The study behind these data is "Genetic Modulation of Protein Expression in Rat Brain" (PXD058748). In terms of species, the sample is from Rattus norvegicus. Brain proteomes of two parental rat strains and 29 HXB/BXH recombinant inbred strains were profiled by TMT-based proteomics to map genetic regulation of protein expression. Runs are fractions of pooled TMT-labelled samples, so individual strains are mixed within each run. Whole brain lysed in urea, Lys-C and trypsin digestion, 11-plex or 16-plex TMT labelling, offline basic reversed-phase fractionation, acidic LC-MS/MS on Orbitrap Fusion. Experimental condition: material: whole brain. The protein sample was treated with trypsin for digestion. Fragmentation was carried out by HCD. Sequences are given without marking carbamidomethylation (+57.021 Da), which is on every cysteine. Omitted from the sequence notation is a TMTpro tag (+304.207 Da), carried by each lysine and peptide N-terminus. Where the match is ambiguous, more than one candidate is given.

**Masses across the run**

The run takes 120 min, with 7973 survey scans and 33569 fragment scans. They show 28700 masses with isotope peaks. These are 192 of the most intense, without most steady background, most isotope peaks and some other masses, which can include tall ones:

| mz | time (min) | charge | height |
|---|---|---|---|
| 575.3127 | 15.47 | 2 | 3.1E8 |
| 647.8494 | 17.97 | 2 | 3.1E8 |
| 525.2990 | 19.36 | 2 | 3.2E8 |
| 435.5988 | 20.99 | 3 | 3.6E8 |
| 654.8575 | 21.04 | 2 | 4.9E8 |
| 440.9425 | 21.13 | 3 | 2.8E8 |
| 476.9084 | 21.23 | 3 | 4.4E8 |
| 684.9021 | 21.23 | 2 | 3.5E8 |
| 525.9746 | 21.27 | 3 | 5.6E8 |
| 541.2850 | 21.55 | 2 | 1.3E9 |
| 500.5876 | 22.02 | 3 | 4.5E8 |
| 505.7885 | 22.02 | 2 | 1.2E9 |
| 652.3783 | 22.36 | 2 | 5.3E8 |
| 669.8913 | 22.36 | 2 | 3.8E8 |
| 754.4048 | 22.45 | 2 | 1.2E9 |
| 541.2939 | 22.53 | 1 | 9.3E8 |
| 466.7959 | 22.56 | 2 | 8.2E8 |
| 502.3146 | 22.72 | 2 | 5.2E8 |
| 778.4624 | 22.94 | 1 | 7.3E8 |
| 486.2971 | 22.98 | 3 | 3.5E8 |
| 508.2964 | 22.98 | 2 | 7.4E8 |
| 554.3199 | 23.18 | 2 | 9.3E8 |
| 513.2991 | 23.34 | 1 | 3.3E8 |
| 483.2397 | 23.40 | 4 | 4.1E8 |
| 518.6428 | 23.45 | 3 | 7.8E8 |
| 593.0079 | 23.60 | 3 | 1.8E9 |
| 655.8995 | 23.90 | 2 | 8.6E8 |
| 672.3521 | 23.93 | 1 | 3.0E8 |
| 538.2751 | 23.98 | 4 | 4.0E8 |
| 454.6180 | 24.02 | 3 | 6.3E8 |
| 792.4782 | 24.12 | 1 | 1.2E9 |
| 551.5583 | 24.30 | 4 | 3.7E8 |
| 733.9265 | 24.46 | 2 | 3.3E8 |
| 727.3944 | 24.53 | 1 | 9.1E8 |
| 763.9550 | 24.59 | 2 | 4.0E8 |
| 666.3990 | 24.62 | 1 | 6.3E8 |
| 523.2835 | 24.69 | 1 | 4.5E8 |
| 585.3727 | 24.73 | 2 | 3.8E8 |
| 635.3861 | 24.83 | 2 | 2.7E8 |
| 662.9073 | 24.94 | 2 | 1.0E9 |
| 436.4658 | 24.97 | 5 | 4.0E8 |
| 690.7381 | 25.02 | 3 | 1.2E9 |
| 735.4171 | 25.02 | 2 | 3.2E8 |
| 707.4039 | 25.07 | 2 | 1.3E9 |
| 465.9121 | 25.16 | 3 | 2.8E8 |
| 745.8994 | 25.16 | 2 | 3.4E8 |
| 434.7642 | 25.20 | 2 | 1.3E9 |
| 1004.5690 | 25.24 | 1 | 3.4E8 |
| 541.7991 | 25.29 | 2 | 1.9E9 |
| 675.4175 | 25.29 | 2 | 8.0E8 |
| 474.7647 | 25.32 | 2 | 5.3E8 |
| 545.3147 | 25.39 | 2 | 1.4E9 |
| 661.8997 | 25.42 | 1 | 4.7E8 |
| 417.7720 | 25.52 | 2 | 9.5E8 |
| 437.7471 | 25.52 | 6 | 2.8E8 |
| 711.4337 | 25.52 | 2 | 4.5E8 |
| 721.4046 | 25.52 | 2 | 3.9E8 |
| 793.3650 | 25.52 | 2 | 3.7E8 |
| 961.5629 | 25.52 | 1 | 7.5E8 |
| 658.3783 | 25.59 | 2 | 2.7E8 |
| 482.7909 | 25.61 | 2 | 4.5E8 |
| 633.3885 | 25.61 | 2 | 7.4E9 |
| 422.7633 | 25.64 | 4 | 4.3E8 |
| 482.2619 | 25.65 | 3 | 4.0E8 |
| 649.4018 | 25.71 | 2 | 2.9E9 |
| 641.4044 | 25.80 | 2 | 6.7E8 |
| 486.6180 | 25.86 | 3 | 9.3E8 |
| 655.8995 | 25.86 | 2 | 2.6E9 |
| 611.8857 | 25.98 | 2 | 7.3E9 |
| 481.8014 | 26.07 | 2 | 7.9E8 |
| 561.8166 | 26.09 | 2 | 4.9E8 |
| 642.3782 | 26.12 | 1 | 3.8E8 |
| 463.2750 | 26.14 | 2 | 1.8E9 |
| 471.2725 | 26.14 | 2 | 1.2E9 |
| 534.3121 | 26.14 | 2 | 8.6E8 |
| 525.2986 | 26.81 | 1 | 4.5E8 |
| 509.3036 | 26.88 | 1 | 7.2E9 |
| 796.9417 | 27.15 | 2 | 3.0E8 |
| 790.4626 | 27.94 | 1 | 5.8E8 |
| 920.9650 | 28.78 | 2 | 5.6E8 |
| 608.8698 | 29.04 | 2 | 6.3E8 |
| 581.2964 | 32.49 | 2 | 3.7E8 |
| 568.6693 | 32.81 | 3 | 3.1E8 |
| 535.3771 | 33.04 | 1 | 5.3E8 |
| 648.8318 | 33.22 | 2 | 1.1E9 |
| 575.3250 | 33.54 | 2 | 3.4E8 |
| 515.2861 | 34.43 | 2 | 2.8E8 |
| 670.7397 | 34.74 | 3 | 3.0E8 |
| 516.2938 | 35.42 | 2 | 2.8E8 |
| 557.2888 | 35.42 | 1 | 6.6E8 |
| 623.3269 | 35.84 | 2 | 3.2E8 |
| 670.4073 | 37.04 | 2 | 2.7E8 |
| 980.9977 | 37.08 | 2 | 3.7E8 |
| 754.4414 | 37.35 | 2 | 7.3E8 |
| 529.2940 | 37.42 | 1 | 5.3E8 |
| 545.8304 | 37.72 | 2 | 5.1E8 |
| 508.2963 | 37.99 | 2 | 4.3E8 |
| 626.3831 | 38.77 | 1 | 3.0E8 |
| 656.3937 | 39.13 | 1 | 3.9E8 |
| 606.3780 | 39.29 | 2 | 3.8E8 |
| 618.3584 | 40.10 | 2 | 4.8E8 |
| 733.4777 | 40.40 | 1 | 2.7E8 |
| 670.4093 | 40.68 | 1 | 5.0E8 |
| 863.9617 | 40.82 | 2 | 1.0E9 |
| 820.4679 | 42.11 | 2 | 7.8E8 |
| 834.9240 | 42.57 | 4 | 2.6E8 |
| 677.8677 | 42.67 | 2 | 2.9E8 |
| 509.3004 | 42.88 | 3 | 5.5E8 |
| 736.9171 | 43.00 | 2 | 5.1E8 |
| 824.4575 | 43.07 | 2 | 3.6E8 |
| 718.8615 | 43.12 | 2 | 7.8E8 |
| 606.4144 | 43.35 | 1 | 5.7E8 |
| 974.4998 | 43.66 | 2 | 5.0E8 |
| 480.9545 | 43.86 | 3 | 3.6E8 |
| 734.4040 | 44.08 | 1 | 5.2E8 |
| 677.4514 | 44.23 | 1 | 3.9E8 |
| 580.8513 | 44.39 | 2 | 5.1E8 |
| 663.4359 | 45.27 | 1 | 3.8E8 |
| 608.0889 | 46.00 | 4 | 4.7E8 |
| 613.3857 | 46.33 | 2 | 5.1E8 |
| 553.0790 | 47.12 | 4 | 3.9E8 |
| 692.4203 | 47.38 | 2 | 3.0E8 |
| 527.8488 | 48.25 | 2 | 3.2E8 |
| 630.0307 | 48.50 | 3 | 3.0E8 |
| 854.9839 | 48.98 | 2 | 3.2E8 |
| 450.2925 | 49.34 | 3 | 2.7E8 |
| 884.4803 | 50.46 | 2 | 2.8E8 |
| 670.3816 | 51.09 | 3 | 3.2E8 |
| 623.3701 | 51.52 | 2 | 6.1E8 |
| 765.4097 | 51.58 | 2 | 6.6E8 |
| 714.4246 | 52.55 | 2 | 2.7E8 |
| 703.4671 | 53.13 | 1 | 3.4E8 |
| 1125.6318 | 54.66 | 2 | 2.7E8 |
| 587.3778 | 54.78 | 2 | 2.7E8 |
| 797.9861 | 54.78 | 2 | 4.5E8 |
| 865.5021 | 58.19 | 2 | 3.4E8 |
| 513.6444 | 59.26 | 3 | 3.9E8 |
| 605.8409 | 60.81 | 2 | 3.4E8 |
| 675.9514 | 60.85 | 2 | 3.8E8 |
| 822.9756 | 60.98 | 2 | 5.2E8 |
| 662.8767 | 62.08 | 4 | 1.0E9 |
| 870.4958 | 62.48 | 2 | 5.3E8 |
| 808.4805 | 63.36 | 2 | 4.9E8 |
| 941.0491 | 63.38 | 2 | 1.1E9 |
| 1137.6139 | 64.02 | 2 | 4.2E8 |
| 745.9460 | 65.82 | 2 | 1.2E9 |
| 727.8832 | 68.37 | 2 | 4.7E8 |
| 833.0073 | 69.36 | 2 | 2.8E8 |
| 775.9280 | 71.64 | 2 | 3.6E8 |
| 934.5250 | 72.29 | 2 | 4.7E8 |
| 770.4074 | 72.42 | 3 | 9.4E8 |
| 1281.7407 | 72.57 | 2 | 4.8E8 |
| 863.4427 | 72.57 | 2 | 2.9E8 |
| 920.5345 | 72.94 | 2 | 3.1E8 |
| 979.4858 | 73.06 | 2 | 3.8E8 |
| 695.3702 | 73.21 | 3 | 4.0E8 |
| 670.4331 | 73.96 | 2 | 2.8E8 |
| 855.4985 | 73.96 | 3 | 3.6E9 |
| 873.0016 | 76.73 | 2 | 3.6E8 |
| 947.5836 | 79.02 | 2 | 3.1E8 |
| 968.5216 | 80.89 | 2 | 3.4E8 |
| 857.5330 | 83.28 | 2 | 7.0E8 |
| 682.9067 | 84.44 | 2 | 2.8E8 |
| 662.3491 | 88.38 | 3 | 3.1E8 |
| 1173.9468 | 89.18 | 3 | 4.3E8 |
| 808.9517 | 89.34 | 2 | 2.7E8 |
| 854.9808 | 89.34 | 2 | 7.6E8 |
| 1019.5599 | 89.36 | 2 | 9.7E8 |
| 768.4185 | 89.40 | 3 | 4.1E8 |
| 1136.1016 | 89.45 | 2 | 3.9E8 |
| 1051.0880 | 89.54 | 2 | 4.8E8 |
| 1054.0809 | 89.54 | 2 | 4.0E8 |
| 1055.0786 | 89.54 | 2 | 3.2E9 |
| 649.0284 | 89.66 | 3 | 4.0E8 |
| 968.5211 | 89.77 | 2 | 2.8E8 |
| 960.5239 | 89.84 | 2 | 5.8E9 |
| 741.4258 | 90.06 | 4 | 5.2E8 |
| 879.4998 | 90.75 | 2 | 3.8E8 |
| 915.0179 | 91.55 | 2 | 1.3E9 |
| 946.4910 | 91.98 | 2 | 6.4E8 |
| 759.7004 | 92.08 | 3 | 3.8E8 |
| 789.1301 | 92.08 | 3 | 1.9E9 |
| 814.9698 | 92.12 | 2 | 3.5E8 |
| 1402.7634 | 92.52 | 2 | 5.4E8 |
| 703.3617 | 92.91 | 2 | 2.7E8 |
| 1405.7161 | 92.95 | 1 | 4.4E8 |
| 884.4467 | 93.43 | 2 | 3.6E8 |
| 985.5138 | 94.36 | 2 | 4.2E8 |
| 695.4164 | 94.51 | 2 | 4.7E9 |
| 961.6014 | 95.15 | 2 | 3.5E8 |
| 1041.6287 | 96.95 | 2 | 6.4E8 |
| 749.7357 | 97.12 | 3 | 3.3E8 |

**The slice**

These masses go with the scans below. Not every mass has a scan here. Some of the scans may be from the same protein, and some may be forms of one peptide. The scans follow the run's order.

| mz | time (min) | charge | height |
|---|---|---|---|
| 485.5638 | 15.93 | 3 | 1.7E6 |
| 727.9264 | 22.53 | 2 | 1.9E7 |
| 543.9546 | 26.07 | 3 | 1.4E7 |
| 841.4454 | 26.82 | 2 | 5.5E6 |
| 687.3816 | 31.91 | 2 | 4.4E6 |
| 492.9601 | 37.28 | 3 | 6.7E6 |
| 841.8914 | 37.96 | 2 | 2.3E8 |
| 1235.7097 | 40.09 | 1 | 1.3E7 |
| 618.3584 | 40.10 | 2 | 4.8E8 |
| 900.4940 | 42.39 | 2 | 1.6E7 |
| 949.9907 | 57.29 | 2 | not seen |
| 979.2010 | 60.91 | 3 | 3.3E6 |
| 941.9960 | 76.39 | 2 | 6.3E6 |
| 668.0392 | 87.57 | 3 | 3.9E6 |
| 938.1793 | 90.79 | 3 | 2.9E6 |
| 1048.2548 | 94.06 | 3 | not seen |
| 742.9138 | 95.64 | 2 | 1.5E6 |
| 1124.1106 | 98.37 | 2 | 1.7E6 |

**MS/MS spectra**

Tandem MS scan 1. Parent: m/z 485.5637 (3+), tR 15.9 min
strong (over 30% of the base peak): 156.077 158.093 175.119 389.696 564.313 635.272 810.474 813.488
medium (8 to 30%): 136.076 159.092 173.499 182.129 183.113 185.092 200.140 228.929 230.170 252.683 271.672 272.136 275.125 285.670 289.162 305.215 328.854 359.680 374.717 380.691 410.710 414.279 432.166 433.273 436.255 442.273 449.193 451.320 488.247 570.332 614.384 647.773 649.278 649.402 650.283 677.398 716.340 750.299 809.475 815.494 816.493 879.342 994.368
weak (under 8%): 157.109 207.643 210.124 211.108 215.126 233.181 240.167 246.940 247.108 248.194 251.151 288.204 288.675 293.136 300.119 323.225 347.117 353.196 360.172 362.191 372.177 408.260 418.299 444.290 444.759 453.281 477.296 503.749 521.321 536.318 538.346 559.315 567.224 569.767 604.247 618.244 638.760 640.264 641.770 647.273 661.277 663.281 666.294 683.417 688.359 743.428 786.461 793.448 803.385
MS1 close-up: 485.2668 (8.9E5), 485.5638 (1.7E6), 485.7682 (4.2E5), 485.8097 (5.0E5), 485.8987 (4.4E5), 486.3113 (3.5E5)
Sequence: RDEDWCGGR
Confidence: 0.99
Labelled peaks: 175.119 [y1] | 289.162 [y3] | 449.193 [y4] | 635.272 [y5] | 750.299 [y6] | 879.342 [y7] | 994.368 [y8] | 288.675 [b2^2] | 353.196 [b3^2] | 410.710 [b4^2] | 503.749 [b5^2] | 157.109 [y1-18] | 158.093 [y1-17] | 272.136 [y3-17] | 432.166 [y4-17] | 618.244 [y5-17] | 559.315 [b2-17] | 688.359 [b3-17] | 803.385 [b4-17] | 159.092 [imm(W)] | 305.215 [whole tag]

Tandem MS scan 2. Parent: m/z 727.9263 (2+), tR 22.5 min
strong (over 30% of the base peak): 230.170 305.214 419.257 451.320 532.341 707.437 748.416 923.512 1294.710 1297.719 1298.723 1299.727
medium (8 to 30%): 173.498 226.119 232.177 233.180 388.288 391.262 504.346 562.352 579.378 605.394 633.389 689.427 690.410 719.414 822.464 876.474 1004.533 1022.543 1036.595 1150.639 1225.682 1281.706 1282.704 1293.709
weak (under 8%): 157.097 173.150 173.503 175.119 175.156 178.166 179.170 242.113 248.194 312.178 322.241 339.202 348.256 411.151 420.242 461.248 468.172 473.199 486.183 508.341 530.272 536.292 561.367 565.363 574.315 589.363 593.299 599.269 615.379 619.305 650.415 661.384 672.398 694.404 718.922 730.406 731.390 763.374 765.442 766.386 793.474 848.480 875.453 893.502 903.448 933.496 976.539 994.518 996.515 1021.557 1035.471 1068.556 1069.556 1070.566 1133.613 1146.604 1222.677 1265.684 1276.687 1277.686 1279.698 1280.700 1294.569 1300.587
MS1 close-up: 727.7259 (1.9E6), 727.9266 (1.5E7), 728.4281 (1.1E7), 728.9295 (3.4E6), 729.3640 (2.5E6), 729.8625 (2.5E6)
Sequence: NITDQQK
Confidence: 0.98
Labelled peaks: 451.320 [y1] | 579.378 [y2] | 707.437 [y3] | 822.464 [y4] | 923.512 [y5] | 1036.595 [y6] | 419.257 [b1] | 532.341 [b2] | 633.389 [b3] | 748.416 [b4] | 876.474 [b5] | 1004.533 [b6] | 561.367 [y2-18] | 562.352 [y2-17] | 689.427 [y3-18] | 690.410 [y3-17] | 615.379 [b3-18] | 730.406 [b4-18] | 731.390 [b4-17] | 391.262 [a1] | 504.346 [a2] | 605.394 [a3] | 848.480 [a5] | 976.539 [a6] | 718.922 [p-18^2] | 719.414 [p-17^2] | 473.199 [int. TDQQ] | 305.214 [whole tag]

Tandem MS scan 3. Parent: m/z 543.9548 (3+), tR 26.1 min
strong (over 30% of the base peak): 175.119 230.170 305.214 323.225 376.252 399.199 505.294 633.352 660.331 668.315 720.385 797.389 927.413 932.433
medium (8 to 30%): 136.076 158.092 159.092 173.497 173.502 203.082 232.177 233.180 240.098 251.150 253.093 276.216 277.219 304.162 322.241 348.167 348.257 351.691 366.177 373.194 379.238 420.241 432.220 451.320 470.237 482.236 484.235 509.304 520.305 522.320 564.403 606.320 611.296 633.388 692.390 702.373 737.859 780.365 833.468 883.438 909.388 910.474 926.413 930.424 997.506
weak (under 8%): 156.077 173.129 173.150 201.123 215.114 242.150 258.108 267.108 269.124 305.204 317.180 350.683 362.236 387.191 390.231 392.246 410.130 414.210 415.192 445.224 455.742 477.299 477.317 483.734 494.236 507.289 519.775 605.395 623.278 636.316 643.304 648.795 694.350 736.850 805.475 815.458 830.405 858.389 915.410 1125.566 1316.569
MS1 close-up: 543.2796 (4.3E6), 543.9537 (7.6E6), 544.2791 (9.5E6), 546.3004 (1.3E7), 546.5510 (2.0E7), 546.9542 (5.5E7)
Sequence: AEQSLHDLQER
Confidence: 0.99
Labelled peaks: 175.119 [y1] | 304.162 [y2] | 432.220 [y3] | 660.331 [y5] | 797.389 [y6] | 399.199 [y6^2] | 910.474 [y7] | 455.742 [y7^2] | 997.506 [y8] | 1125.566 [y9] | 376.252 [b1] | 505.294 [b2] | 633.352 [b3] | 720.385 [b4] | 833.468 [b5] | 158.092 [y1-17] | 414.210 [y3-18] | 415.192 [y3-17] | 643.304 [y5-17] | 780.365 [y6-17] | 702.373 [b4-18] | 815.458 [b5-18] | 348.257 [a1] | 477.299 [a2] | 692.390 [a4] | 805.475 [a5] | 173.129 [int. SL-28] | 201.123 [int. SL] | 240.098 [int. EQ-18] | 242.150 [int. LQ] | 251.150 [int. LH] | 253.093 [int. HD] | 258.108 [int. EQ] | 366.177 [int. LHD] | 494.236 [int. HDLQ] | 305.214 [whole tag]

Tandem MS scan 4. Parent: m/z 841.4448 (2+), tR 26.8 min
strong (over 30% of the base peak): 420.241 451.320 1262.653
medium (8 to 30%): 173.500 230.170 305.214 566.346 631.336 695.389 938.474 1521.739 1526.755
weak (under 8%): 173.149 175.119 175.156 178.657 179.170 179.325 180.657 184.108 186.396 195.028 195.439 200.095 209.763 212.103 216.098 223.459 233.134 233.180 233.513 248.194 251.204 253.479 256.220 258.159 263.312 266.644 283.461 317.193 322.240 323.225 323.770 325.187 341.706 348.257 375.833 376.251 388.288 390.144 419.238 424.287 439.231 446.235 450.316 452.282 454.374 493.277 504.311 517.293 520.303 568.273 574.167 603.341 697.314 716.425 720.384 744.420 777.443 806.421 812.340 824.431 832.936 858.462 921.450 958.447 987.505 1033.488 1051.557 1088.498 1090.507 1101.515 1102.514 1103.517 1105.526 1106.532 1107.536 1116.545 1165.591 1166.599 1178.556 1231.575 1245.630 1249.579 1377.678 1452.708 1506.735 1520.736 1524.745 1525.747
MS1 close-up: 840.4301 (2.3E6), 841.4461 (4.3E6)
Sequence: DPNLNEEDK
Confidence: 0.99
Labelled peaks: 451.320 [y1] | 566.346 [y2] | 695.389 [y3] | 824.431 [y4] | 938.474 [y5] | 1051.557 [y6] | 1165.591 [y7] | 1262.653 [y8] | 420.241 [b1] | 517.293 [b2] | 631.336 [b3] | 744.420 [b4] | 858.462 [b5] | 987.505 [b6] | 1116.545 [b7] | 1231.575 [b8] | 806.421 [y4-18] | 921.450 [y5-17] | 1245.630 [y8-17] | 603.341 [a3] | 716.425 [a4] | 832.936 [p-17^2] | 184.108 [int. PN-28] | 212.103 [int. PN] | 325.187 [int. PNL] | 439.231 [int. PNLN] | 568.273 [int. PNLNE] | 697.314 [int. PNLNEE] | 305.214 [whole tag] | 1166.599 [y7 isotope]

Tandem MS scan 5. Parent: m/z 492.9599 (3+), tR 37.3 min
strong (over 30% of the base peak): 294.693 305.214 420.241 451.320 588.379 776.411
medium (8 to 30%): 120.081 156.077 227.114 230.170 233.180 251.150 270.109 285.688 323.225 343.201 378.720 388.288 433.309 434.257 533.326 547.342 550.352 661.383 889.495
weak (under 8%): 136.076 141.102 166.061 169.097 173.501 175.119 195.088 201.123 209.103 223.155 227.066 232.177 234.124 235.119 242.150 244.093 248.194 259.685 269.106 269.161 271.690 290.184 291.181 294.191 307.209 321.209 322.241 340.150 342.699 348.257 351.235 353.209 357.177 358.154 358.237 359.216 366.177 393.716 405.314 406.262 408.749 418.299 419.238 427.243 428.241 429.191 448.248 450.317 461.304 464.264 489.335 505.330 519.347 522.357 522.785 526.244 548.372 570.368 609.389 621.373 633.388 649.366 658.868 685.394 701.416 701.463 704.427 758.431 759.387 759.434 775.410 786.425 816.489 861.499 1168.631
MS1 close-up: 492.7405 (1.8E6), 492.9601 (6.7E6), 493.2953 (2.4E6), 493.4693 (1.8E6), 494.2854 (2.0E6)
Sequence: DLQDLHK
Confidence: 0.99
Labelled peaks: 451.320 [y1] | 588.379 [y2] | 294.693 [y2^2] | 701.463 [y3] | 351.235 [y3^2] | 816.489 [y4] | 408.749 [y4^2] | 420.241 [b1] | 533.326 [b2] | 661.383 [b3] | 776.411 [b4] | 889.495 [b5] | 433.309 [y1-18] | 570.368 [y2-18] | 464.264 [y5-17^2] | 759.387 [b4-17] | 505.330 [a2] | 633.388 [a3] | 861.499 [a5] | 223.155 [int. LH-28] | 242.150 [int. LQ] | 244.093 [int. QD] | 251.150 [int. LH] | 357.177 [int. LQD] | 366.177 [int. DLH] | 305.214 [whole tag]

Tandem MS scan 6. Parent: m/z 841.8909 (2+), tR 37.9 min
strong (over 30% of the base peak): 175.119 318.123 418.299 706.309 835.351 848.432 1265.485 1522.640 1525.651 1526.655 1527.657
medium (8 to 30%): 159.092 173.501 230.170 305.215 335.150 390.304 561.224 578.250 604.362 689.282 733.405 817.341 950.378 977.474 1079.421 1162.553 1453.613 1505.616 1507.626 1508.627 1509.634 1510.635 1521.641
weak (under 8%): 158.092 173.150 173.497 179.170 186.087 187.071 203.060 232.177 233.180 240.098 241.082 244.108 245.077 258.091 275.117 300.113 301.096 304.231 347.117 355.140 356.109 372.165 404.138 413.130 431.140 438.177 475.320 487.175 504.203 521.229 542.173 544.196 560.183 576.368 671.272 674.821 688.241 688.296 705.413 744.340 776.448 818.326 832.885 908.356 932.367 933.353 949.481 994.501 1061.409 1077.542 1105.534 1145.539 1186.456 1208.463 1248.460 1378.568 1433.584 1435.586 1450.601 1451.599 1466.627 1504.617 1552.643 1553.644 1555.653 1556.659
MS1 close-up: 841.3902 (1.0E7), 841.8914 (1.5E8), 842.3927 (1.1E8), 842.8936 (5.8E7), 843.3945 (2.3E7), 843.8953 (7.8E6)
Sequence: LGEEDEQGWCR
Confidence: 0.99
Labelled peaks: 175.119 [y1] | 335.150 [y2] | 521.229 [y3] | 578.250 [y4] | 706.309 [y5] | 835.351 [y6] | 950.378 [y7] | 1079.421 [y8] | 1208.463 [y9] | 1265.485 [y10] | 418.299 [b1] | 475.320 [b2] | 604.362 [b3] | 733.405 [b4] | 848.432 [b5] | 977.474 [b6] | 1105.534 [b7] | 1162.553 [b8] | 158.092 [y1-17] | 318.123 [y2-17] | 504.203 [y3-17] | 561.224 [y4-17] | 689.282 [y5-17] | 817.341 [y6-18] | 818.326 [y6-17] | 932.367 [y7-18] | 933.353 [y7-17] | 1061.409 [y8-18] | 1248.460 [y10-17] | 390.304 [a1] | 576.368 [a3] | 705.413 [a4] | 949.481 [a6] | 1077.542 [a7] | 832.885 [p-18^2] | 186.087 [int. QG] | 187.071 [int. GE] | 244.108 [int. GW] | 245.077 [int. ED] | 347.117 [int. WC] | 372.165 [int. QGW] | 404.138 [int. GWC] | 431.140 [int. GEED] | 159.092 [imm(W)] | 305.215 [whole tag]

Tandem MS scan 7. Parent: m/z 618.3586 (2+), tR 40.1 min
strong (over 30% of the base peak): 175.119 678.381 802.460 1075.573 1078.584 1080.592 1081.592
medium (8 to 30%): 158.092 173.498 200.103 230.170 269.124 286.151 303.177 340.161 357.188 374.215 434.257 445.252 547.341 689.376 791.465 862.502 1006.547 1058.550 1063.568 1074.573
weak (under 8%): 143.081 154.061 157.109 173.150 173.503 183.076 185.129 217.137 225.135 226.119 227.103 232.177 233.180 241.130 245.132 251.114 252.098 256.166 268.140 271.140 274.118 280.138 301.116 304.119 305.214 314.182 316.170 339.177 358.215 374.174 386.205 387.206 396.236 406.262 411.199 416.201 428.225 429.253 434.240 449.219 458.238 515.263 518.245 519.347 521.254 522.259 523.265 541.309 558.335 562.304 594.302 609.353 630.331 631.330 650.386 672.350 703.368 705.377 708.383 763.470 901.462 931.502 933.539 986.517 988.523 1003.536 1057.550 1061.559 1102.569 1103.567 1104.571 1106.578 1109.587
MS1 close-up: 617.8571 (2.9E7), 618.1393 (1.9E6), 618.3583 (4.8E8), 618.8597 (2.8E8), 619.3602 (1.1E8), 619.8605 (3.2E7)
Sequence: EIMIAAQR
Confidence: 0.99
Labelled peaks: 175.119 [y1] | 303.177 [y2] | 374.215 [y3] | 445.252 [y4] | 558.335 [y5] | 689.376 [y6] | 802.460 [y7] | 434.257 [b1] | 547.341 [b2] | 678.381 [b3] | 791.465 [b4] | 862.502 [b5] | 933.539 [b6] | 157.109 [y1-18] | 158.092 [y1-17] | 286.151 [y2-17] | 357.188 [y3-17] | 428.225 [y4-17] | 541.309 [y5-17] | 672.350 [y6-17] | 406.262 [a1] | 519.347 [a2] | 650.386 [a3] | 763.470 [a4] | 609.353 [p-18^2] | 256.166 [int. IAA] | 271.140 [int. AAQ] | 316.170 [int. MIA] | 358.215 [int. IMI] | 387.206 [int. MIAA] | 429.253 [int. IMIA] | 305.214 [whole tag]

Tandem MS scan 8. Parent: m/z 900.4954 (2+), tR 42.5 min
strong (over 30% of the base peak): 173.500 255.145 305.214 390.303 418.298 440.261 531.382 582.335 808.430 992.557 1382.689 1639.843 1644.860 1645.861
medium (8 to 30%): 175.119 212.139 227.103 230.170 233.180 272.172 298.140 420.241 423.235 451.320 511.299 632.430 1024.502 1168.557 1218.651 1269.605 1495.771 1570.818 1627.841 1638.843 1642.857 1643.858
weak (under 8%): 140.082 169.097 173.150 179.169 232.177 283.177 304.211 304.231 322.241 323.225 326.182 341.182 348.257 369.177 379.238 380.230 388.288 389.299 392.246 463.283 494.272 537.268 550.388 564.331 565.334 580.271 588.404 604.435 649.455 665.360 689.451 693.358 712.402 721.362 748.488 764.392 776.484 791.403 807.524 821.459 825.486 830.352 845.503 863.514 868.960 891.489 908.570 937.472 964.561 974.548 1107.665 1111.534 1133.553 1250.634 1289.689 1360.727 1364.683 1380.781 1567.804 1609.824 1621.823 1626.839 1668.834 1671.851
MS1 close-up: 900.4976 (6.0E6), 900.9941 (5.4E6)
Sequence: ILTGSSEPEAAPAPR
Confidence: 0.99
Labelled peaks: 175.119 [y1] | 272.172 [y2] | 440.261 [y4] | 511.299 [y5] | 582.335 [y6] | 808.430 [y8] | 937.472 [y9] | 1024.502 [y10] | 1111.534 [y11] | 1168.557 [y12] | 1269.605 [y13] | 1382.689 [y14] | 418.298 [b1] | 531.382 [b2] | 632.430 [b3] | 689.451 [b4] | 776.484 [b5] | 863.514 [b6] | 992.557 [b7] | 1218.651 [b9] | 1289.689 [b10] | 1360.727 [b11] | 255.145 [y2-17] | 326.182 [y3-17] | 423.235 [y4-17] | 494.272 [y5-17] | 791.403 [y8-17] | 1364.683 [y14-18] | 845.503 [b6-18] | 974.548 [b7-18] | 390.303 [a1] | 604.435 [a3] | 748.488 [a5] | 964.561 [a7] | 891.489 [p-18^2] | 169.097 [int. AP] | 227.103 [int. EP] | 298.140 [int. PEA] | 369.177 [int. PEAA] | 537.268 [int. PEAAPA] | 305.214 [whole tag]

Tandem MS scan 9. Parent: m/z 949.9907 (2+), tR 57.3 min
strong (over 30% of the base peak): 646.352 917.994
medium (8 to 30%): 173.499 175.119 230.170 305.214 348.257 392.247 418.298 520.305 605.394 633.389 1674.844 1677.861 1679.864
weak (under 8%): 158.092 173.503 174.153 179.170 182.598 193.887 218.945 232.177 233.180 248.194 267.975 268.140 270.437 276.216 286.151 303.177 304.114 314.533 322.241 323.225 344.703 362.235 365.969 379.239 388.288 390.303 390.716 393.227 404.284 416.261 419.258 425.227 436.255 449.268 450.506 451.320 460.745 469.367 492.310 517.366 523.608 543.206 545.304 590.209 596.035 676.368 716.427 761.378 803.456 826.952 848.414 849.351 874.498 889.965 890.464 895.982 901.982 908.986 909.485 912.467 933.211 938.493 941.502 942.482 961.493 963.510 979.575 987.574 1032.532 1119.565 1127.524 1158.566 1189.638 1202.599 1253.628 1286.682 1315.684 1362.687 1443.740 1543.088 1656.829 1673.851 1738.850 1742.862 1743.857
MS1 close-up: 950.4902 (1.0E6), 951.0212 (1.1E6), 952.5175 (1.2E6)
Sequence: SGAIM(ox)SALSDTEIQR
Confidence: 0.99
Labelled peaks: 175.119 [y1] | 303.177 [y2] | 416.261 [y3] | 545.304 [y4] | 646.352 [y5] | 761.378 [y6] | 848.414 [y7] | 961.493 [y8] | 1032.532 [y9] | 1119.565 [y10] | 392.247 [b1] | 449.268 [b2] | 520.305 [b3] | 633.389 [b4] | 938.493 [b7] | 1253.628 [b10] | 158.092 [y1-17] | 286.151 [y2-17] | 1202.599 [y11-64] | 1315.684 [y12-64] | 1443.740 [y14-64] | 716.427 [b5-64] | 803.456 [b6-64] | 874.498 [b7-64] | 987.574 [b8-64] | 1189.638 [b10-64] | 492.310 [a3] | 605.394 [a4] | 917.994 [p-64^2] | 304.114 [int. SDT] | 305.214 [whole tag]

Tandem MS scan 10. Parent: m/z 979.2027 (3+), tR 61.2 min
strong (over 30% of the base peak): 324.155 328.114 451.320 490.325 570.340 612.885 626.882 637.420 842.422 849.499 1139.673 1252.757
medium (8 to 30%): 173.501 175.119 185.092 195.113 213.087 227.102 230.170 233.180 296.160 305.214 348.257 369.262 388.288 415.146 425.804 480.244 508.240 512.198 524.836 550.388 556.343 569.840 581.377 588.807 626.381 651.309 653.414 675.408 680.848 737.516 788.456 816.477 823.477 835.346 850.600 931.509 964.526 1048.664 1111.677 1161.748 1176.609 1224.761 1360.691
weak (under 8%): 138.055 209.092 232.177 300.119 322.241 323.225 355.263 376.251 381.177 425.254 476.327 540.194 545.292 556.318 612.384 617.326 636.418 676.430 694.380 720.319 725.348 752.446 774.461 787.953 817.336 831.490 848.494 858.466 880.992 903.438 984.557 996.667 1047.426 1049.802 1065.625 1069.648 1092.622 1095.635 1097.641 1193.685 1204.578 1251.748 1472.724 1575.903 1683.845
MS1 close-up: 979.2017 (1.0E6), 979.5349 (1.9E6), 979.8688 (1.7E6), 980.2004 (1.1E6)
Sequence: KLECLPPEPSPDDPDSVK
Confidence: 0.99
Labelled peaks: 451.320 [y1] | 550.388 [y2] | 637.420 [y3] | 752.446 [y4] | 849.499 [y5] | 425.254 [y5^2] | 964.526 [y6] | 1176.609 [y8] | 588.807 [y8^2] | 1360.691 [y10] | 680.848 [y10^2] | 1683.845 [y13] | 842.422 [y13^2] | 737.516 [b1] | 369.262 [b1^2] | 850.600 [b2] | 425.804 [b2^2] | 490.325 [b3^2] | 1139.673 [b4] | 570.340 [b4^2] | 1252.757 [b5] | 626.882 [b5^2] | 675.408 [b6^2] | 1575.903 [b8] | 788.456 [b8^2] | 831.490 [y5-18] | 1111.677 [a4] | 1224.761 [a5] | 185.092 [int. PS] | 195.113 [int. PP] | 209.092 [int. PE-18] | 213.087 [int. PD] | 227.102 [int. PE] | 300.119 [int. SPD] | 324.155 [int. PPE] | 328.114 [int. PDD] | 415.146 [int. SPDD] | 508.240 [int. PPEPS] | 512.198 [int. PSPDD] | 540.194 [int. PDDPD] | 305.214 [whole tag]

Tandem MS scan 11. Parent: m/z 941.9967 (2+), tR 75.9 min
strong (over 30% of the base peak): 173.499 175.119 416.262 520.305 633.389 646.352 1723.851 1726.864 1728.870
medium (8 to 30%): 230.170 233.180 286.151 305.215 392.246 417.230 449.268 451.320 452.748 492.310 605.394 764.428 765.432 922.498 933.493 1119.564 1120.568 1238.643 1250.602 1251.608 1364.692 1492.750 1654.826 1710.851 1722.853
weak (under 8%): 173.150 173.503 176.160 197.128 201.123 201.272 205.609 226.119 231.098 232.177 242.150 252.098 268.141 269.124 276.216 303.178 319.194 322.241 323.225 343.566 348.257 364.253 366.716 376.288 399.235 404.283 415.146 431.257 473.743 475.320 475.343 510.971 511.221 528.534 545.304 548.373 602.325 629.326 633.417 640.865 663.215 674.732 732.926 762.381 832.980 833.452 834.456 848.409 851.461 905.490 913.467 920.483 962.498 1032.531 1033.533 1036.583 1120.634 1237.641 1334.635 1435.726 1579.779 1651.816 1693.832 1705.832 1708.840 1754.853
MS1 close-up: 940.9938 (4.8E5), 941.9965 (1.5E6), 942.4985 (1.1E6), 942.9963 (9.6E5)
Compared with scan 9, the neutral mass is about 15.99 Da lighter. Recurring here: that scan's y1, y2, y3, y4, y5, y7, y9 and y10. Shifted by that mass: scan 9's b7 to 922.498, b10 to 1237.641.
Sequence: SGAIMSALSDTEIQR
Confidence: 0.99
Labelled peaks: 175.119 [y1] | 303.178 [y2] | 416.262 [y3] | 545.304 [y4] | 646.352 [y5] | 848.409 [y7] | 1032.531 [y9] | 1119.564 [y10] | 1250.602 [y11] | 392.246 [b1] | 449.268 [b2] | 520.305 [b3] | 633.389 [b4] | 764.428 [b5] | 851.461 [b6] | 922.498 [b7] | 1237.641 [b10] | 286.151 [y2-17] | 399.235 [y3-17] | 629.326 [y5-17] | 431.257 [b2-18] | 833.452 [b6-18] | 364.253 [a1] | 492.310 [a3] | 605.394 [a4] | 201.123 [int. LS] | 231.098 [int. TE] | 242.150 [int. IQ] | 305.215 [whole tag] | 1120.568 [y10 isotope] | 1238.643 [b10 isotope]

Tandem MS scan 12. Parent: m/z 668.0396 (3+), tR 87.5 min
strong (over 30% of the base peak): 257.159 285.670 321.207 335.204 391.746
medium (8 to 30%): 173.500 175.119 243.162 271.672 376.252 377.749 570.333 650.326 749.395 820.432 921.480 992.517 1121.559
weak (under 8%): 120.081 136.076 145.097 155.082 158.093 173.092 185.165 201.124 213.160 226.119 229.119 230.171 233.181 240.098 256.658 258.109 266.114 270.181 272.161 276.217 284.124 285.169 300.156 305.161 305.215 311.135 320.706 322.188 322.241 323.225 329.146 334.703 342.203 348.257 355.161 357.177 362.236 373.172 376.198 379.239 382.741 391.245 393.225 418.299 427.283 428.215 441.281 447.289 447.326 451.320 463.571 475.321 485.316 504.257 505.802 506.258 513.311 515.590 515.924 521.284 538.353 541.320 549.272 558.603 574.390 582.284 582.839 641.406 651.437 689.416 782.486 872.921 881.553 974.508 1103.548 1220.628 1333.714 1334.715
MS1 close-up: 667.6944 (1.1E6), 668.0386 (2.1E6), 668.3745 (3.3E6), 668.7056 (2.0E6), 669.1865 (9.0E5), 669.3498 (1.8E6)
Sequence: AHGVLVEATAVEQAFR
Confidence: 0.99
Labelled peaks: 175.119 [y1] | 322.188 [y2] | 393.225 [y3] | 521.284 [y4] | 650.326 [y5] | 749.395 [y6] | 820.432 [y7] | 921.480 [y8] | 992.517 [y9] | 1121.559 [y10] | 1220.628 [y11] | 1333.714 [y12] | 376.252 [b1] | 513.311 [b2] | 257.159 [b2^2] | 570.333 [b3] | 285.670 [b3^2] | 335.204 [b4^2] | 782.486 [b5] | 391.746 [b5^2] | 881.553 [b6] | 441.281 [b6^2] | 505.802 [b7^2] | 541.320 [b8^2] | 158.093 [y1-17] | 305.161 [y2-17] | 376.198 [y3-17] | 504.257 [y4-17] | 974.508 [y9-18] | 1103.548 [y10-18] | 382.741 [b5-18^2] | 582.839 [b9-18^2] | 348.257 [a1] | 485.316 [a2] | 145.097 [int. AT-28] | 155.082 [int. AT-18] | 173.092 [int. AT] | 185.165 [int. VL-28] | 201.124 [int. VE-28] | 213.160 [int. VL] | 229.119 [int. VE] | 240.098 [int. EQ-18] | 258.109 [int. EQ] | 270.181 [int. GVL] | 272.161 [int. TAV] | 300.156 [int. VEA] | 311.135 [int. EQA-18] | 329.146 [int. EQA] | 342.203 [int. LVE] | 357.177 [int. VEQ] | 373.172 [int. EATA] | 428.215 [int. AVEQ] | 120.081 [imm(F)] | 305.215 [whole tag] | 1334.715 [y12 isotope]

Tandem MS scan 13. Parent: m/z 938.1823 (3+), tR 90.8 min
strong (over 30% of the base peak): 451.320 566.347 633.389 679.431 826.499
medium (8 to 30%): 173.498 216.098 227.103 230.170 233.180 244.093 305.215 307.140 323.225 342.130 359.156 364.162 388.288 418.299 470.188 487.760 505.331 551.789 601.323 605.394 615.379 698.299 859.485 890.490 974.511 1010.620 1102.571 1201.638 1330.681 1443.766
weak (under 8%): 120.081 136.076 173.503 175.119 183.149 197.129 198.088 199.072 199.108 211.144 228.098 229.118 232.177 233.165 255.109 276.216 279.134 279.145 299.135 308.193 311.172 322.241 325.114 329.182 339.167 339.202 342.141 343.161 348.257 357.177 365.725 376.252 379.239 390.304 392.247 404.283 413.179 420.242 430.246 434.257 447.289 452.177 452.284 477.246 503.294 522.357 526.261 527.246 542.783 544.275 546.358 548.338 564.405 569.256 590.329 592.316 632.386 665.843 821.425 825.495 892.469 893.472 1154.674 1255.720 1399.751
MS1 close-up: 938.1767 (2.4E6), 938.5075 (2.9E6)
Sequence: LSQPEDQVEINTGSALFIDK
Confidence: 0.99
Labelled peaks: 451.320 [y1] | 566.347 [y2] | 679.431 [y3] | 826.499 [y4] | 1010.620 [y6] | 1154.674 [y8] | 1255.720 [y9] | 418.299 [b1] | 505.331 [b2] | 633.389 [b3] | 859.485 [b5] | 974.511 [b6] | 1102.571 [b7] | 1201.638 [b8] | 1330.681 [b9] | 1443.766 [b10] | 548.338 [y2-18] | 615.379 [b3-18] | 390.304 [a1] | 605.394 [a3] | 198.088 [int. SQ-18] | 199.108 [int. PE-28] | 216.098 [int. SQ] | 227.103 [int. PE] | 229.118 [int. VE] | 244.093 [int. DQ] | 311.172 [int. INT-18] | 329.182 [int. INT] | 339.167 [int. QVE-18] | 342.130 [int. PED] | 343.161 [int. DQV] | 357.177 [int. QVE] | 470.188 [int. QPED] | 569.256 [int. PEDQV] | 698.299 [int. PEDQVE] | 120.081 [imm(F)] | 305.215 [whole tag]

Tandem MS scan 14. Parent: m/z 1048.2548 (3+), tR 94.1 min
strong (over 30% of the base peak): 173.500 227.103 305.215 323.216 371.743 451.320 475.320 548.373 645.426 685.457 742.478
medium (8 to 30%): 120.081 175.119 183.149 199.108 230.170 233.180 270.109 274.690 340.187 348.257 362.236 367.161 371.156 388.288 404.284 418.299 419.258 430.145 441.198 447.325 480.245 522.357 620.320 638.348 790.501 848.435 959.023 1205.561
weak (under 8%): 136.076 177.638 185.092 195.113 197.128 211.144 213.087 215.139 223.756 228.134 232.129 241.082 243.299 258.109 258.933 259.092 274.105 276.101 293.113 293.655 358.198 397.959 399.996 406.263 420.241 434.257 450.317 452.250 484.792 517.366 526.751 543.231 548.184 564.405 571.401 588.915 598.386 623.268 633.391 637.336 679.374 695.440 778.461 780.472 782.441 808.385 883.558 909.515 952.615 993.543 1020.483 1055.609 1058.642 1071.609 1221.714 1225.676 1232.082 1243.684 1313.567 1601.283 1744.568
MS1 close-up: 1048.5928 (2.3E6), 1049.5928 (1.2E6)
Sequence: GIPLPTGDTSPEPELLPGDPLPPPK
Confidence: 0.99
Labelled peaks: 451.320 [y1] | 548.373 [y2] | 274.690 [y2^2] | 645.426 [y3] | 323.216 [y3^2] | 742.478 [y4] | 371.743 [y4^2] | 952.615 [y6] | 1221.714 [y9] | 362.236 [b1] | 475.320 [b2] | 685.457 [b4] | 883.558 [b6] | 1055.609 [b8] | 1243.684 [b10] | 1225.676 [b10-18] | 447.325 [a2] | 270.109 [int. PGD] | 274.105 [int. TGD] | 340.187 [int. PEL] | 367.161 [int. PGDP] | 371.156 [int. PTGD] | 480.245 [int. PGDPL] | 305.215 [whole tag]

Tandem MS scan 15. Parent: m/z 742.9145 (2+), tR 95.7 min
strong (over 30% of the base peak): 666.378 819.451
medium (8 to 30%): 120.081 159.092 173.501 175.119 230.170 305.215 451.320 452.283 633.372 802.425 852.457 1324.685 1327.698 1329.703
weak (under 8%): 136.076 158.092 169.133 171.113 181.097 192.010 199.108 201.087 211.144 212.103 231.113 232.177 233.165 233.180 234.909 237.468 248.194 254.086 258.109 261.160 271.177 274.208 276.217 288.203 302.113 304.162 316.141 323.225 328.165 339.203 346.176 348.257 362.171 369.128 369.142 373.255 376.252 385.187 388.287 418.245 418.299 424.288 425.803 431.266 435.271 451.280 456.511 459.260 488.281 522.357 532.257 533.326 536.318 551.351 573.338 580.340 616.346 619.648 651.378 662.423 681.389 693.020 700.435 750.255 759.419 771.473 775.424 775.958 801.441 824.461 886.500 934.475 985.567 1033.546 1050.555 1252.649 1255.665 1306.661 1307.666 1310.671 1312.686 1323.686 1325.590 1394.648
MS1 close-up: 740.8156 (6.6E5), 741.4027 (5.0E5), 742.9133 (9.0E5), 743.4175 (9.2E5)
Sequence: FVDWPTFLR
Confidence: 0.99
Labelled peaks: 175.119 [y1] | 288.203 [y2] | 435.271 [y3] | 536.318 [y4] | 633.372 [y5] | 819.451 [y6] | 934.475 [y7] | 1033.546 [y8] | 452.283 [b1] | 551.351 [b2] | 666.378 [b3] | 852.457 [b4] | 1050.555 [b6] | 158.092 [y1-17] | 271.177 [y2-17] | 418.245 [y3-17] | 616.346 [y5-17] | 801.441 [y6-18] | 802.425 [y6-17] | 424.288 [a1] | 824.461 [a4] | 171.113 [int. PT-28] | 181.097 [int. PT-18] | 199.108 [int. PT] | 233.165 [int. FL-28] | 261.160 [int. FL] | 302.113 [int. DW] | 328.165 [int. PTF-18] | 346.176 [int. PTF] | 385.187 [int. WPT] | 459.260 [int. PTFL] | 532.257 [int. WPTF] | 120.081 [imm(F)] | 159.092 [imm(W)] | 305.215 [whole tag]

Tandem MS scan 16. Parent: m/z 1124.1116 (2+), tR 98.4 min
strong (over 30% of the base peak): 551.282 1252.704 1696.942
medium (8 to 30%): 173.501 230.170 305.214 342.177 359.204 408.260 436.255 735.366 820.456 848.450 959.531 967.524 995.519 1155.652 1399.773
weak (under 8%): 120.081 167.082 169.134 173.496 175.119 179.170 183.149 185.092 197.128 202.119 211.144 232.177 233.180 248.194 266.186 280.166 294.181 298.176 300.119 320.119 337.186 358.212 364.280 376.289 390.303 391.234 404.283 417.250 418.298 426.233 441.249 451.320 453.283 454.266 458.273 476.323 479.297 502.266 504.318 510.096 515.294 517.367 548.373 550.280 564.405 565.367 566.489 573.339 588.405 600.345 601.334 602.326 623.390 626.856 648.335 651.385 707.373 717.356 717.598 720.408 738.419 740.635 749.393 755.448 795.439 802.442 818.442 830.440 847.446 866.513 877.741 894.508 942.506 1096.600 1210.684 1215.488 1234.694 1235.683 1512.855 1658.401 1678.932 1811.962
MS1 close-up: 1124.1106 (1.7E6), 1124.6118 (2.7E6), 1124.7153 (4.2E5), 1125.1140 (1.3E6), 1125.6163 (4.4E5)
Sequence: MDPSLFPPVPLFSGVPSR
Confidence: 0.99
Labelled peaks: 175.119 [y1] | 359.204 [y3] | 458.273 [y4] | 515.294 [y5] | 602.326 [y6] | 749.393 [y7] | 959.531 [y9] | 1155.652 [y11] | 1252.704 [y12] | 626.856 [y12^2] | 1399.773 [y13] | 1512.855 [y14] | 1696.942 [y16] | 1811.962 [y17] | 436.255 [b1] | 551.282 [b2] | 648.335 [b3] | 735.366 [b4] | 848.450 [b5] | 995.519 [b6] | 342.177 [y3-17] | 441.249 [y4-17] | 942.506 [y9-17] | 1234.694 [y12-18] | 1235.683 [y12-17] | 1678.932 [y16-18] | 717.356 [b4-18] | 830.440 [b5-18] | 408.260 [a1] | 707.373 [a4] | 820.456 [a5] | 967.524 [a6] | 167.082 [int. PS-18] | 169.134 [int. PV-28] | 183.149 [int. PL-28] | 185.092 [int. PS] | 197.128 [int. PV] | 211.144 [int. PL] | 280.166 [int. PSL-18] | 294.181 [int. PPV] | 298.176 [int. PSL] | 300.119 [int. DPS] | 358.212 [int. LFP] | 391.234 [int. PPVP] | 502.266 [int. PLFSG] | 504.318 [int. PPVPL] | 601.334 [int. PLFSGV] | 651.385 [int. PPVPLF] | 120.081 [imm(F)] | 305.214 [whole tag]

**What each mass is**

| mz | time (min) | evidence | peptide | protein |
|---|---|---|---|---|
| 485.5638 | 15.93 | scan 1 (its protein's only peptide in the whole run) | RDEDWCGGR | Kalrn (rests on one peptide) |
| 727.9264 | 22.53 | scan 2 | NITDQQK | Pclo |
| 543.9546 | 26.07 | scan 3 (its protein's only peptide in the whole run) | AEQSLHDLQER | Stim1 (rests on one peptide) |
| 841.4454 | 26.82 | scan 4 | DPNLNEEDK | Mia3 |
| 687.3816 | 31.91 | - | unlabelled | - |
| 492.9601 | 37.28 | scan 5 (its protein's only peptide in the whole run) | DLQDLHK | Colec12 (rests on one peptide) |
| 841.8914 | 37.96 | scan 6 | LGEEDEQGWCR | Pacsin1 |
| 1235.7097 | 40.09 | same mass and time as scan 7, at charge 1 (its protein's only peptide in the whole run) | EIMIAAQR | Cox5b (rests on one peptide) |
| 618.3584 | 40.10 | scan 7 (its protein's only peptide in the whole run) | EIMIAAQR | Cox5b (rests on one peptide) |
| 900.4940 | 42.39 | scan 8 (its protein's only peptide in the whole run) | ILTGSSEPEAAPAPR | Pcsk1n (rests on one peptide) |
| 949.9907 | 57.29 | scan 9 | SGAIM(ox)SALSDTEIQR | Ppfia2 |
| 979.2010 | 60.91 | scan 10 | KLECLPPEPSPDDPDSVK | FAS-associated factor 2 (A6KAX8) |
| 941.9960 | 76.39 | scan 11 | SGAIMSALSDTEIQR | Ppfia2 |
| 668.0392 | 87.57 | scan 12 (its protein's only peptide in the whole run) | AHGVLVEATAVEQAFR | Hdhd3 (rests on one peptide) |
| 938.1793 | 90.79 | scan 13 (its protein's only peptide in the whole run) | LSQPEDQVEINTGSALFIDK | Serpina3l (rests on one peptide) |
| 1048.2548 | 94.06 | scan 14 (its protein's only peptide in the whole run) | GIPLPTGDTSPEPELLPGDPLPPPK | Eif3g (rests on one peptide) |
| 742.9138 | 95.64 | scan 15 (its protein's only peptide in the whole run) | FVDWPTFLR | Phf24 (rests on one peptide) |
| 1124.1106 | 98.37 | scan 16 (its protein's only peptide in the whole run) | MDPSLFPPVPLFSGVPSR | Mogs (rests on one peptide) |